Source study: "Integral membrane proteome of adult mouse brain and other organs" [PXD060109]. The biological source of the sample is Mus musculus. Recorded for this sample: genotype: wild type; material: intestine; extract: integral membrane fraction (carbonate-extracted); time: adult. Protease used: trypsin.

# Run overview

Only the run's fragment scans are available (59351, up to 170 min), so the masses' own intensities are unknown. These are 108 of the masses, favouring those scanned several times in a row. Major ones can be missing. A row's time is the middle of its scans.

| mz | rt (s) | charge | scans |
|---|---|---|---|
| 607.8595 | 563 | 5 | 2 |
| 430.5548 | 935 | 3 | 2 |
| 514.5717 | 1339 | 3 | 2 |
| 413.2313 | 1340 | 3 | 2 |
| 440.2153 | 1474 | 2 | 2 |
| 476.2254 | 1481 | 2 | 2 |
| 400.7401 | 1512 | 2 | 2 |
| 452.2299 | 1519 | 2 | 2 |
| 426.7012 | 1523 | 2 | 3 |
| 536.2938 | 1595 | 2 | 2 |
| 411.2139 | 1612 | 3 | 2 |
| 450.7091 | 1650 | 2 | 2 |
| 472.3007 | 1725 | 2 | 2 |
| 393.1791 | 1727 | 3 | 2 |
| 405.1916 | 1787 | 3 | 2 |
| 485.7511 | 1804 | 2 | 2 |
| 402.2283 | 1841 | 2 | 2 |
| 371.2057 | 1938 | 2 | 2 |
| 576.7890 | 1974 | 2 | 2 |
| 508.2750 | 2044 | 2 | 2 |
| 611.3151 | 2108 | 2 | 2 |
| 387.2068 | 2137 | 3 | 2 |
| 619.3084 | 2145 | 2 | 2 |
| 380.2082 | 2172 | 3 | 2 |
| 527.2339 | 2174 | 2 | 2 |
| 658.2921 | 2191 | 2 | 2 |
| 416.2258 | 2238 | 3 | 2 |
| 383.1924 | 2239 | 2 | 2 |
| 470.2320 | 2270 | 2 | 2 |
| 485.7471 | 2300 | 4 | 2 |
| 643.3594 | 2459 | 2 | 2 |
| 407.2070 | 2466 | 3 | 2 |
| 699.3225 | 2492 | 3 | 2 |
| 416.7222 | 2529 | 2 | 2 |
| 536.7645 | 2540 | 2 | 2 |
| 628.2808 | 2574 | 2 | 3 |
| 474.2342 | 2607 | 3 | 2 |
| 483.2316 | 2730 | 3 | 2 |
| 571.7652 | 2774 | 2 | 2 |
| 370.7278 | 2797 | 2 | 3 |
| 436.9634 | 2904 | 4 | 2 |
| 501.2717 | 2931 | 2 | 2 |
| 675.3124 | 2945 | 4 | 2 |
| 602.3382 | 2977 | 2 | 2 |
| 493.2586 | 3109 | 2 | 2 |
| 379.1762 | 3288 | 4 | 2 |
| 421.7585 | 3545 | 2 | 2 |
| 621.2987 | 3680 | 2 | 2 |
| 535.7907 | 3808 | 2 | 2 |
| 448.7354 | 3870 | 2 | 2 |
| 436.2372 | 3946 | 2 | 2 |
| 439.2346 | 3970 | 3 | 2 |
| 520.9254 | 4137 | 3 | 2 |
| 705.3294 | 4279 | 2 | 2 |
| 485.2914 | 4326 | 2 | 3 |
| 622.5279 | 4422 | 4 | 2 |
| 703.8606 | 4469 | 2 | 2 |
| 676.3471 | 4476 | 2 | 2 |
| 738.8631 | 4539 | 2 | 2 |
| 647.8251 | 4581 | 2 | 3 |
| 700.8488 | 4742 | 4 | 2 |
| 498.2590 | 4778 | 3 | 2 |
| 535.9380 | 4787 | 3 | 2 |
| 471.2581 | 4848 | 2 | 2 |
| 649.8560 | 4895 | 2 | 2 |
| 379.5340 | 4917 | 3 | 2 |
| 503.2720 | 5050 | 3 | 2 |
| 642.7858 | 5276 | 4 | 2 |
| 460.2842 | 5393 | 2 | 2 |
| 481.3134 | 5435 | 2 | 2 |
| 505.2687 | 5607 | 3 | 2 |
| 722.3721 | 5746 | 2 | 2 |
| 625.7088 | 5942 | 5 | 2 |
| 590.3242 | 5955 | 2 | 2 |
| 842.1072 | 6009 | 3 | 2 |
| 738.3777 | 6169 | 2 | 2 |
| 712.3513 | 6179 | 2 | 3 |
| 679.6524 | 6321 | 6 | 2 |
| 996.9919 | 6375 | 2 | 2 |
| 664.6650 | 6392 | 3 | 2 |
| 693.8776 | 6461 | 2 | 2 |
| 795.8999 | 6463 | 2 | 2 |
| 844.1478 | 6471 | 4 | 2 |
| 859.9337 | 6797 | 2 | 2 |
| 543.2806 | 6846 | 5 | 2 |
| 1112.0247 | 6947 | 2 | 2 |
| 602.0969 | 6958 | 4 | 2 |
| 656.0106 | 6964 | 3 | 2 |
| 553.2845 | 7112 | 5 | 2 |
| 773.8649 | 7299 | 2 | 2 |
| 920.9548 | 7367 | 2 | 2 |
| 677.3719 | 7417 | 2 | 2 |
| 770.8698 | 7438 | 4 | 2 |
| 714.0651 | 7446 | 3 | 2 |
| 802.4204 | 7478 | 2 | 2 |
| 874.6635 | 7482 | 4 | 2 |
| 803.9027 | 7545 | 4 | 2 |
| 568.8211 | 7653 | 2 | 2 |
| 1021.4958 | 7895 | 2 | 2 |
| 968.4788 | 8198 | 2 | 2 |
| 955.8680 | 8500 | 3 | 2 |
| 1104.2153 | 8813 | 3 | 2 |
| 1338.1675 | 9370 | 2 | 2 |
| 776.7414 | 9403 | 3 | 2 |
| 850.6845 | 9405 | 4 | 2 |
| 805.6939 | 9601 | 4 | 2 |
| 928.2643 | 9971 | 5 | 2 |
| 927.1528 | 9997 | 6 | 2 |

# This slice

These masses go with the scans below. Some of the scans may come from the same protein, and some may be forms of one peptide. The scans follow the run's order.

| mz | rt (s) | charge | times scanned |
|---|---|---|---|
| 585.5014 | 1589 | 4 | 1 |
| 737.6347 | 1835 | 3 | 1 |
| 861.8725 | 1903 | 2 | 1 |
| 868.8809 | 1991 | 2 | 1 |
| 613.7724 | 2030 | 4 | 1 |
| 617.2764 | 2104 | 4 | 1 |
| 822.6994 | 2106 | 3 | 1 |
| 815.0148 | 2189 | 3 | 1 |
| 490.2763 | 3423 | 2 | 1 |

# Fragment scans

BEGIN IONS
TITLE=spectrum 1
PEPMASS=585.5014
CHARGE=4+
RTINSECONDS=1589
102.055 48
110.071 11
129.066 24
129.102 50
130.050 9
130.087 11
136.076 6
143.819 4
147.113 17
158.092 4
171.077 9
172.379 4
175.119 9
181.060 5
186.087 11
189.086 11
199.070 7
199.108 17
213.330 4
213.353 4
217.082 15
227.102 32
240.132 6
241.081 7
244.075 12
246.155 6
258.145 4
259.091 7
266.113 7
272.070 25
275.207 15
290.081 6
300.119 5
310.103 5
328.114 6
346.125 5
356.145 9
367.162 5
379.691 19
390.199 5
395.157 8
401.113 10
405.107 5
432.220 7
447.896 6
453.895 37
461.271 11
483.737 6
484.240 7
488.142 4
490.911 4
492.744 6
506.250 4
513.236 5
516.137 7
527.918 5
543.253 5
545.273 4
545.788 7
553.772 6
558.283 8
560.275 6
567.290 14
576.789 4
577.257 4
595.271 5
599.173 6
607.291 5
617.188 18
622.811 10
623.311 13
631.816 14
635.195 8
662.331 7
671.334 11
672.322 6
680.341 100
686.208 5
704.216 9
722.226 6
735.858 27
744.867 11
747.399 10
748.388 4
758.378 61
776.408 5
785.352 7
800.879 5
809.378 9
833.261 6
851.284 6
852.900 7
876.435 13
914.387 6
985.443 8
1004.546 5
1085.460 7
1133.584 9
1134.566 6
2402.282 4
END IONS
Assignments:
102.055	a1
129.102	y1-18
130.087	y1-17
147.113	y1
158.092	int(QG-28)
171.077	int(TS-18)
186.087	int(QG)
189.086	int(TS)
199.070	int(DT-18)
199.108	int(EP-28)
217.082	int(DT)
227.102	int(EP)
240.132	int(EK-18)
241.081	int(EE-18)
258.145	int(EK)
259.091	int(EE)
272.070	b2-18
275.207	y2
290.081	b2
328.114	int(EDT-18)
346.125	int(EDT)
356.145	int(EEP)
401.113	b3-18
405.107	int(C[Carbamidomethyl]ED)
453.895	y12(3+)
461.271	y4
484.240	int(PEEK)
513.236	y18(4+)
516.137	b4-18
558.283	y10-18(2+)
567.290	y10(2+)
617.188	b5-18
622.811	y11-18(2+)
623.311	y11-17(2+)
631.816	y11(2+)
635.195	b5
671.334	y12-18(2+)
680.341	y12(2+)
704.216	b6-18
722.226	b6
735.858	y13-18(2+)
744.867	y13(2+)
747.399	y7
800.879	y14-17(2+)
809.378	y14(2+)
833.261	b7-18
851.284	b7
852.900	y15(2+)
876.435	y8
1004.546	y9
1133.584	y10
Top candidate: EC[Carbamidomethyl]EDTSEEPEEKEGTQGEKK
P(correct): 99%
Other contenders: n/a
Protein: Large neutral amino acids transporter small subunit 4 (Slc43a2, Q8CGA3)

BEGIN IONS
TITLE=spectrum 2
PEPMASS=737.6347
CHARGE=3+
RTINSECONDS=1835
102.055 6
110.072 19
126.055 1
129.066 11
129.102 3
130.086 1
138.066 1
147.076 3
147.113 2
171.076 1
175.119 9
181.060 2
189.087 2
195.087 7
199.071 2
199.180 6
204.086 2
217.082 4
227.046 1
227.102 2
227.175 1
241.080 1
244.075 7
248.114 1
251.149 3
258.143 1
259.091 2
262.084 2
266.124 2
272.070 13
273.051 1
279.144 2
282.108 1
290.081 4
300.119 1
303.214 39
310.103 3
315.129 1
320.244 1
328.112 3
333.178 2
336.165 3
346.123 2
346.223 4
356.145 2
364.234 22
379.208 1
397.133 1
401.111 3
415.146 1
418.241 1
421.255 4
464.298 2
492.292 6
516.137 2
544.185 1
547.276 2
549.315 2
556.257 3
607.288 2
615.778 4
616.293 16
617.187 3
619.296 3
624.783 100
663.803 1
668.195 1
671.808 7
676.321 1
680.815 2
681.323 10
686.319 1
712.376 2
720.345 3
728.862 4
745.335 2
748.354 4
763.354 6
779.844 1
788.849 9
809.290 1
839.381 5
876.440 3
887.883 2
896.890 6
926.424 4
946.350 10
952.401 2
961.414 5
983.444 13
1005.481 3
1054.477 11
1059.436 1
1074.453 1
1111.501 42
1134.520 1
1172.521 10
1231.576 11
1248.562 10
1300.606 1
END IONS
Relative to scan 1, this peptide measures about 128.09 Da lighter. The peaks in common include scan 1's b2 and y1. Shifted by that mass: scan 1's y4 to 333.178 (y3 here), y7 to 619.296 (y6 here), y8 to 748.354 (y7 here), y9 to 876.440 (y8 here), y10 to 1005.481 (y9 here).
Assignments:
102.055	a1
129.102	y1-18
130.086	y1-17
147.113	y1
258.143	y2-18
262.084	a2
272.070	b2-18
290.081	b2
315.129	int(QGE)
328.112	int(EDT-18)
333.178	y3
346.123	int(EDT)
356.145	int(EEP)
401.111	b3-18
516.137	b4-18
607.288	y11-18(2+)
616.293	y11(2+)
617.187	b5-18
619.296	y6
671.808	y12-18(2+)
680.815	y12(2+)
745.335	y13(2+)
748.354	y7
779.844	y14-18(2+)
788.849	y14(2+)
839.381	y15(2+)
876.440	y8
887.883	y16-18(2+)
896.890	y16(2+)
952.401	y17-18(2+)
961.414	y17(2+)
1005.481	y9
1134.520	y10
1231.576	y11
Top candidate: EC[Carbamidomethyl]EDTSEEPEEKEGTQGEK
P(correct): 99%
Other contenders: n/a
Protein: Large neutral amino acids transporter small subunit 4 (Slc43a2, Q8CGA3)
Probable second peptide in the scan: IIHGAGYSEEDKR [z=2] - y1 175.119, b2 227.175, y2 303.214, b3 364.234, y3 418.241, b4 421.255, b5 492.292, b6 549.315, y5 676.321, b7 712.376, y6 763.354, y7 926.424, y8 983.444, y9 1054.477, y10 1111.501, b11 1172.521, y11 1248.562, b12 1300.606

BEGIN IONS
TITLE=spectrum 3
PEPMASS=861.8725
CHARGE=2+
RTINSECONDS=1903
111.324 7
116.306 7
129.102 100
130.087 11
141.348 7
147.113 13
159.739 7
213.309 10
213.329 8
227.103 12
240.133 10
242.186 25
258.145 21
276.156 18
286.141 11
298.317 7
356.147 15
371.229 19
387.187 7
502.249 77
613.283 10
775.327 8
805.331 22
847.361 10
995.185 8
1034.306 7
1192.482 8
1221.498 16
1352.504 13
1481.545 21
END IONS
Assignments:
129.102	y1-18
130.087	y1-17
147.113	y1
227.103	int(EP)
242.186	b2
258.145	y2-18
276.156	y2
356.147	int(EEP)
371.229	b3
387.187	y3-18
502.249	y4
613.283	y5-18
775.327	b6
805.331	y13(2+)
847.361	y7
1192.482	y10
1221.498	b10
1352.504	y11
1481.545	y12
Top candidate: LKEC[Carbamidomethyl]EDTSEEPEEK
P(correct): 99%
Other contenders: n/a
Protein: Large neutral amino acids transporter small subunit 4 (Slc43a2, Q8CGA3)

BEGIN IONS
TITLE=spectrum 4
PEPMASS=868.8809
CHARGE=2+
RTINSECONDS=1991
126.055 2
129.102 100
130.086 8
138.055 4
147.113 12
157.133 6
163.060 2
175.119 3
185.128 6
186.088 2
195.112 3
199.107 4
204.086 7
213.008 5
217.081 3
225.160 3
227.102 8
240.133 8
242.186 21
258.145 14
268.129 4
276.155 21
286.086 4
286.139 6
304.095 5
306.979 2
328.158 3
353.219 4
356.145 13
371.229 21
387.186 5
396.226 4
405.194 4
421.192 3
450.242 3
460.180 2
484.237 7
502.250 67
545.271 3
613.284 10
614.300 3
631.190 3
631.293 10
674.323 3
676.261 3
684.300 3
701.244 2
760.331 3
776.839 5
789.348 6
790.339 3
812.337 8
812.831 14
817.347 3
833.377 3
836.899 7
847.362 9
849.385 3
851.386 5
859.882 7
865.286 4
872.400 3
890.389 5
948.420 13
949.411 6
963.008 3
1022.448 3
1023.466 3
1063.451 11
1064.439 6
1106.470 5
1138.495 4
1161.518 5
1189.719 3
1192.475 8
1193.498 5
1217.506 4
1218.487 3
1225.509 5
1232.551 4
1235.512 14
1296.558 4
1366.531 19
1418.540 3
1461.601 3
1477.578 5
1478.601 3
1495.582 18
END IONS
Relative to scan 3, the neutral mass is about 14.02 Da heavier. Recurring here: scan 3's b2, b3, y1, y2, y4, y7 and y10. Shifted by that mass, divided by the ion's charge: that scan's b6 to 789.348, b10 to 1235.512, y11 to 1366.531, y12 to 1495.582, y13(2+) to 812.337.
Assignments:
129.102	y1-18
130.086	y1-17
147.113	y1
199.107	int(EP-28)
217.081	int(DT)
225.160	b2-17
227.102	int(EP)
242.186	b2
258.145	y2-18
276.155	y2
286.086	int(EC[Propionamide]-18)
304.095	int(EC[Propionamide])
353.219	b3-18
356.145	int(EEP)
371.229	b3
387.186	y3-18
405.194	y3
484.237	y4-18
502.250	y4
545.271	b4
613.284	y5-18
631.293	y5
674.323	b5
760.331	y6
789.348	b6
812.337	y13(2+)
847.362	y7
859.882	precursor-18(2+)
890.389	b7
948.420	y8
1063.451	y9
1106.470	b9
1192.475	y10
1217.506	b10-18
1218.487	b10-17
1235.512	b10
1366.531	y11
1461.601	b12
1477.578	y12-18
1495.582	y12
Top candidate: LKEC[Propionamide]EDTSEEPEEK
P(correct): 90%
Other contenders: n/a
Protein: Large neutral amino acids transporter small subunit 4 (Slc43a2, Q8CGA3)

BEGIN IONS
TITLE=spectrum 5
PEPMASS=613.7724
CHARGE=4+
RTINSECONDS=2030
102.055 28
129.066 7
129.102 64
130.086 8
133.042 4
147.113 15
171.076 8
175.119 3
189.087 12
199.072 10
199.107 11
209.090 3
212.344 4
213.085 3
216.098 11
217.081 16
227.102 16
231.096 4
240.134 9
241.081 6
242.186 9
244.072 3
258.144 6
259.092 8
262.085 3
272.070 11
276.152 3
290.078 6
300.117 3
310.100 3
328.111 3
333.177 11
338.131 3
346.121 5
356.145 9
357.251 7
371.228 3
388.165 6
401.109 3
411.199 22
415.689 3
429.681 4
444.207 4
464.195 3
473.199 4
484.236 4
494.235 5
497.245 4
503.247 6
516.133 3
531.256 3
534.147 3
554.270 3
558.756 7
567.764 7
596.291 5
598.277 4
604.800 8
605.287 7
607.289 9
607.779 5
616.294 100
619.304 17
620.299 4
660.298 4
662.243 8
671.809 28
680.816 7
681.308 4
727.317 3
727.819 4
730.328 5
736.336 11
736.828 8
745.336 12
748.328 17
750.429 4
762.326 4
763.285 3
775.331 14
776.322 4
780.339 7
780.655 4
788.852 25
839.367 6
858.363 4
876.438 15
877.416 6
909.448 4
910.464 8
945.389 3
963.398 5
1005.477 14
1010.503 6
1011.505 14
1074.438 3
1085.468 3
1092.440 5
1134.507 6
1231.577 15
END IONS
Against scan 2, the neutral mass is about 241.18 Da heavier. Recurring here: that scan's y9, y10, y11, y11(2+), y12(2+), y13(2+), y14(2+) and y15(2+). Moved by the same mass: scan 2's b2 to 531.256 (b4 here).
Assignments:
102.055	imm E
129.102	y1-18
130.086	y1-17
133.042	imm C(cam)
147.113	y1
171.076	int(TS-18)
189.087	int(TS)
199.072	int(DT-18)
199.107	int(EP-28)
209.090	int(EP-18)
217.081	int(DT)
227.102	int(EP)
231.096	int(EE-28)
241.081	int(EE-18)
242.186	b2
258.144	y2-18
259.092	int(EE)
262.085	int(EC[Carbamidomethyl]-28)
272.070	int(EC[Carbamidomethyl]-18)
276.152	y2
290.078	int(EC[Carbamidomethyl])
328.111	int(EDT-18)
333.177	y3
338.131	int(EEP-18)
346.121	int(EDT)
356.145	int(EEP)
371.228	b3
388.165	b6(2+)
411.199	y11(3+)
429.681	b7-18(2+)
444.207	y4-17
473.199	b8-18(2+)
484.236	int(PEEK)
494.235	y9-18(2+)
503.247	y9(2+)
531.256	b4
534.147	int(EC[Carbamidomethyl]ED)
558.756	y10-18(2+)
567.764	y10(2+)
607.289	y11-18(2+)
607.779	y11-17(2+)
616.294	y11(2+)
619.304	y6
660.298	b5
671.809	y12-18(2+)
680.816	y12(2+)
730.328	y7-18
736.336	y13-18(2+)
736.828	y13-17(2+)
745.336	y13(2+)
775.331	b6
780.339	y20(3+)
788.852	y14(2+)
839.367	y15(2+)
858.363	b7-18
876.438	y8
945.389	b8-18
963.398	b8
1005.477	y9
1074.438	b9-18
1092.440	b9
1134.507	y10
1231.577	y11
Top candidate: LKEC[Carbamidomethyl]EDTSEEPEEKEGTQGEK
P(correct): 99%
Other contenders: n/a
Protein: Large neutral amino acids transporter small subunit 4 (Slc43a2, Q8CGA3)

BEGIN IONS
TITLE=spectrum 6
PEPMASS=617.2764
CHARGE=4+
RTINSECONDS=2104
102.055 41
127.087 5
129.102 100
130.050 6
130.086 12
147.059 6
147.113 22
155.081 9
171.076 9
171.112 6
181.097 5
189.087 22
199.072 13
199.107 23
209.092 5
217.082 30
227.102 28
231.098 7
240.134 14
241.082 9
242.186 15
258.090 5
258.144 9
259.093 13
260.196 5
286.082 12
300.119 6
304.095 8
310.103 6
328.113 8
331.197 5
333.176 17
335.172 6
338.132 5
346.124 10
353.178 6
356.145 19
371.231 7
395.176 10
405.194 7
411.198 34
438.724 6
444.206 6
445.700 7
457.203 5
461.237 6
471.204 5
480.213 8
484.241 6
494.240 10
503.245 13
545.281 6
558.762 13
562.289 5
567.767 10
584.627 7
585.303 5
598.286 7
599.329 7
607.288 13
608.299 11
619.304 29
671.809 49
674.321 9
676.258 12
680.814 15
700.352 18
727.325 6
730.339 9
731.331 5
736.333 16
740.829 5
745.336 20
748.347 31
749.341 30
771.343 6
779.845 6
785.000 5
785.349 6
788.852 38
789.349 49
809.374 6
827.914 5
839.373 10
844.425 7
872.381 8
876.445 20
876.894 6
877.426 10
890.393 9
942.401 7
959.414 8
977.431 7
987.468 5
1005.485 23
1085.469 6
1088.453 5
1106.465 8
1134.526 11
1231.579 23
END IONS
Compared with scan 5, the neutral mass is about 14.02 Da heavier. The peaks in common include scan 5's y10, y10(2+), y11, y11(3+), y12(2+), y13(2+), y14(2+) and y15(2+). Shifted by that mass, divided by the ion's charge: scan 5's b5 to 674.321, b6 to 789.349, b6(2+) to 395.176, b8 to 977.431, b9 to 1106.465.
Assignments:
102.055	imm E
129.102	y1-18
130.086	y1-17
147.113	y1
171.076	int(TS-18)
189.087	int(TS)
199.072	int(DT-18)
199.107	int(EP-28)
209.092	int(EP-18)
217.082	int(DT)
227.102	int(EP)
231.098	int(EE-28)
241.082	int(EE-18)
242.186	b2
258.144	y2-18
259.093	int(EE)
304.095	int(EC[Propionamide])
328.113	int(EDT-18)
333.176	y3
338.132	int(EEP-18)
346.124	int(EDT)
356.145	int(EEP)
371.231	b3
395.176	b6(2+)
411.198	y11(3+)
438.724	y8(2+)
444.206	y4-17
445.700	b7(2+)
461.237	y4
480.213	b8-18(2+)
484.241	int(PEEK)
494.240	y9-18(2+)
503.245	y9(2+)
558.762	y10-18(2+)
567.767	y10(2+)
607.288	y11-18(2+)
619.304	y6
671.809	y12-18(2+)
674.321	b5
680.814	y12(2+)
730.339	y7-18
736.333	y13-18(2+)
745.336	y13(2+)
748.347	y7
779.845	y14-18(2+)
785.000	y20(3+)
788.852	y14(2+)
789.349	b6
839.373	y15(2+)
872.381	b7-18
876.445	y8
890.393	b7
959.414	b8-18
977.431	b8
987.468	y9-18
1005.485	y9
1088.453	b9-18
1106.465	b9
1134.526	y10
1231.579	y11
Top candidate: LKEC[Propionamide]EDTSEEPEEKEGTQGEK
P(correct): 75%
Other contenders: anything else 25%
Protein: Large neutral amino acids transporter small subunit 4 (Slc43a2, Q8CGA3), if the peptide is right

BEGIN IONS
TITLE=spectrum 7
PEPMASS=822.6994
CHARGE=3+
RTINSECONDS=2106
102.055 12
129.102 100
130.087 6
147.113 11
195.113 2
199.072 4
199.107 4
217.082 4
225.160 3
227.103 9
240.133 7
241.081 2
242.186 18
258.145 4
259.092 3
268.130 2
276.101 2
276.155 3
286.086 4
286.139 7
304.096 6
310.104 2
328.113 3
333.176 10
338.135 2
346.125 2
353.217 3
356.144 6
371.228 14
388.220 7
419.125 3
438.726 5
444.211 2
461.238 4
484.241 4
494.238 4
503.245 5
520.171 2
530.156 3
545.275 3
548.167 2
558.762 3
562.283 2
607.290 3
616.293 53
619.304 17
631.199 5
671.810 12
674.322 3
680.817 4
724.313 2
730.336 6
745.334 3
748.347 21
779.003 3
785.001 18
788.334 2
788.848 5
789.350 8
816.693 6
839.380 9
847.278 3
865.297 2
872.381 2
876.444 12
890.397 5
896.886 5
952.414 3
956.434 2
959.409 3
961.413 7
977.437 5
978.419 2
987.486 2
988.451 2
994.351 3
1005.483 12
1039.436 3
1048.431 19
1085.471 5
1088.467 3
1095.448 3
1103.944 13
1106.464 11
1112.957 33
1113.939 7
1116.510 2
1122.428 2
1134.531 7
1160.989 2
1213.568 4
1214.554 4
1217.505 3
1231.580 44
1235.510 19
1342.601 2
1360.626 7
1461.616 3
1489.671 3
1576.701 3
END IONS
Against scan 5, this peptide measures about 14.02 Da heavier. The peaks in common include scan 5's y9(2+), y10, y11, y11(2+), y12(2+), y13(2+), y14(2+) and y15(2+). Moved by the same mass, divided by the ion's charge: scan 5's b4 to 545.275, b5 to 674.322, b6 to 789.350, b9 to 1106.464, y20(3+) to 785.001.
Assignments:
102.055	imm E
129.102	y1-18
130.087	y1-17
147.113	y1
199.072	int(DT-18)
199.107	int(EP-28)
217.082	int(DT)
225.160	b2-17
227.103	int(EP)
241.081	int(EE-18)
242.186	b2
258.145	y2-18
259.092	int(EE)
276.101	int(EC[Propionamide]-28)
276.155	y2
286.086	int(EC[Propionamide]-18)
304.096	int(EC[Propionamide])
328.113	int(EDT-18)
333.176	y3
338.135	int(EEP-18)
346.125	int(EDT)
353.217	b3-18
356.144	int(EEP)
371.228	b3
419.125	int(C[Propionamide]ED)
438.726	y8(2+)
444.211	y4-17
461.238	y4
484.241	int(PEEK)
494.238	y9-18(2+)
503.245	y9(2+)
520.171	int(C[Propionamide]EDT)
545.275	b4
548.167	int(EC[Propionamide]ED)
558.762	y10-18(2+)
562.283	y5
607.290	y11-18(2+)
616.293	y11(2+)
619.304	y6
671.810	y12-18(2+)
674.322	b5
680.817	y12(2+)
730.336	y7-18
745.334	y13(2+)
748.347	y7
785.001	y20(3+)
788.848	y14(2+)
789.350	b6
816.693	precursor-18(3+)
839.380	y15(2+)
872.381	b7-18
876.444	y8
890.397	b7
896.886	y16(2+)
952.414	y17-18(2+)
959.409	b8-18
961.413	y17(2+)
977.437	b8
987.486	y9-18
988.451	y9-17
1005.483	y9
1039.436	y18-18(2+)
1048.431	y18(2+)
1088.467	b9-18
1103.944	y19-18(2+)
1106.464	b9
1112.957	y19(2+)
1116.510	y10-18
1134.531	y10
1213.568	y11-18
1214.554	y11-17
1217.505	b10-18
1231.580	y11
1235.510	b10
1342.601	y12-18
1360.626	y12
1461.616	b12
1489.671	y13
1576.701	y14
Top candidate: LKEC[Propionamide]EDTSEEPEEKEGTQGEK
P(correct): 90%
Other contenders: n/a
Protein: Large neutral amino acids transporter small subunit 4 (Slc43a2, Q8CGA3)

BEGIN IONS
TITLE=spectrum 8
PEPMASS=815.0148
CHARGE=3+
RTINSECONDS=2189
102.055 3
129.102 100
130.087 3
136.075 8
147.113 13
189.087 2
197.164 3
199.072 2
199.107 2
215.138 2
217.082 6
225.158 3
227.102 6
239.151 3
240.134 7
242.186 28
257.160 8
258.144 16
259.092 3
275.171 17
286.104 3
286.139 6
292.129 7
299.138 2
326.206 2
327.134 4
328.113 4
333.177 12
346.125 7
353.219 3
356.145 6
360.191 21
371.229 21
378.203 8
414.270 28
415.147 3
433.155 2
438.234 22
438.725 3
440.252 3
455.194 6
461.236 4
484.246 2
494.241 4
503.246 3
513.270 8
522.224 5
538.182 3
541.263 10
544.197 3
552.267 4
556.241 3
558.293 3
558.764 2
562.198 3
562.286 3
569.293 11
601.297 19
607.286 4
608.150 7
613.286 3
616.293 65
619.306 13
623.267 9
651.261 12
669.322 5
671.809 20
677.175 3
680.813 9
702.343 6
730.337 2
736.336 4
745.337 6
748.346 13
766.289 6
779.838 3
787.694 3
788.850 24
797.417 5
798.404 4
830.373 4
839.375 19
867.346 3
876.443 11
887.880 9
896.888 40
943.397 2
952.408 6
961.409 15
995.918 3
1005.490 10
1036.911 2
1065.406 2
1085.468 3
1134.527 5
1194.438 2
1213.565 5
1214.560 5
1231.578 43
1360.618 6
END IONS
Relative to scan 5, this peptide measures about 9.04 Da lighter. Shared peaks include that scan's y9(2+), y10, y11, y11(2+), y12(2+), y13(2+), y14(2+) and y15(2+). Shifted by that mass: scan 5's b4 to 522.224, b5 to 651.261, b6 to 766.289.
Assignments:
102.055	imm E
129.102	y1-18
130.087	y1-17
147.113	y1
189.087	int(TS)
199.072	int(DT-18)
199.107	int(EP-28)
217.082	int(DT)
225.158	b2-17
227.102	int(EP)
242.186	b2
258.144	y2-18
259.092	int(EE)
328.113	int(EDT-18)
333.177	y3
346.125	int(EDT)
353.219	b3-18
356.145	int(EEP)
371.229	b3
433.155	int(EDTS)
438.725	y8(2+)
461.236	y4
494.241	y9-18(2+)
503.246	y9(2+)
522.224	b4
538.182	int(KEC[Trioxidation]E)
558.764	y10-18(2+)
562.286	y5
601.297	y6-18
607.286	y11-18(2+)
613.286	int(PEEKE)
616.293	y11(2+)
619.306	y6
623.267	a5
651.261	b5
671.809	y12-18(2+)
680.813	y12(2+)
730.337	y7-18
736.336	y13-18(2+)
745.337	y13(2+)
748.346	y7
766.289	b6
779.838	y14-18(2+)
788.850	y14(2+)
830.373	y15-18(2+)
839.375	y15(2+)
867.346	b7
876.443	y8
887.880	y16-18(2+)
896.888	y16(2+)
952.408	y17-18(2+)
961.409	y17(2+)
1005.490	y9
1036.911	y18(2+)
1065.406	b9-18
1134.527	y10
1194.438	b10-18
1213.565	y11-18
1214.560	y11-17
1231.578	y11
1360.618	y12
Top candidate: LKEC[Trioxidation]EDTSEEPEEKEGTQGEK
P(correct): 90%
Other contenders: n/a
Protein: Large neutral amino acids transporter small subunit 4 (Slc43a2, Q8CGA3)

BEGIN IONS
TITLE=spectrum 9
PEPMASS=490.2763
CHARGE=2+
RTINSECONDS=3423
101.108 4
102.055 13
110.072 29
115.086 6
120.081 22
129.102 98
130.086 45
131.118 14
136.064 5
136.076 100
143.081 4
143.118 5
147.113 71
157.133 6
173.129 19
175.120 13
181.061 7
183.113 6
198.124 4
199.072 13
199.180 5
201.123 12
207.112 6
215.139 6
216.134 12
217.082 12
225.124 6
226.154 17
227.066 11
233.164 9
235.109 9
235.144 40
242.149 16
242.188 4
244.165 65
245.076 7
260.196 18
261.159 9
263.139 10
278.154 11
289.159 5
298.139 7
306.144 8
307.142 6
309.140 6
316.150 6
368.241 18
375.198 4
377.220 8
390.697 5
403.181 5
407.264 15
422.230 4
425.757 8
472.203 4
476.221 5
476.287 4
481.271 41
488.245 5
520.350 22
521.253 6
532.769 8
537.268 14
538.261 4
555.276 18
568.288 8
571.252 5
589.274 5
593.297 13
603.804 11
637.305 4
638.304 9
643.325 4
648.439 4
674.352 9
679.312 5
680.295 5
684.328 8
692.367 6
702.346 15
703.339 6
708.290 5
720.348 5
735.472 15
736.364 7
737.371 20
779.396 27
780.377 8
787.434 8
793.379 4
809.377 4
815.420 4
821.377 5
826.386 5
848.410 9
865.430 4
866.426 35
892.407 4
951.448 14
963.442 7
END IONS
Assignments:
101.108	imm K
102.055	a1
120.081	imm F
129.102	y1-18
130.086	y1-17
147.113	y1
217.082	a2
227.066	b2-18
242.188	y2-18
245.076	b2
260.196	y2
368.241	y6(2+)
407.264	y3
425.757	y7(2+)
476.287	int(SKLF)
481.271	precursor-18(2+)
520.350	y4
555.276	b5-18
648.439	y5
702.346	b6-18
703.339	b6-17
720.348	b6
735.472	y6
815.420	b7-18
Top candidate: EDSKLFLK
P(correct): 99%
Other contenders: n/a
Protein: Large neutral amino acids transporter small subunit 4 (Slc43a2, Q8CGA3)

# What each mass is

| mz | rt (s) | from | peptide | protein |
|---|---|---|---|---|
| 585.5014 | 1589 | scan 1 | EC[Carbamidomethyl]EDTSEEPEEKEGTQGEKK | Slc43a2 |
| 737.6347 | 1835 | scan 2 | EC[Carbamidomethyl]EDTSEEPEEKEGTQGEK | Slc43a2 |
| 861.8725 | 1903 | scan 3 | LKEC[Carbamidomethyl]EDTSEEPEEK | Slc43a2 |
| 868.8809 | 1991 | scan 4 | LKEC[Propionamide]EDTSEEPEEK | Slc43a2 |
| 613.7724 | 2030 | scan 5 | LKEC[Carbamidomethyl]EDTSEEPEEKEGTQGEK | Slc43a2 |
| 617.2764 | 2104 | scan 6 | LKEC[Propionamide]EDTSEEPEEKEGTQGEK (uncertain) | Slc43a2, if the peptide is right |
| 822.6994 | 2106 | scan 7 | LKEC[Propionamide]EDTSEEPEEKEGTQGEK | Slc43a2 |
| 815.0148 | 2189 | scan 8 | LKEC[Trioxidation]EDTSEEPEEKEGTQGEK | Slc43a2 |
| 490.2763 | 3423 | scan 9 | EDSKLFLK | Slc43a2 |

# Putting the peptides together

- Scans 1, 2, 3, 4, 5, 7, 8 and 9: 5 peptides of Large neutral amino acids transporter small subunit 4 (Slc43a2, Q8CGA3). These scans cover residues 389-410 and 550-557 of its 568 residues. Scan 6 may belong here too.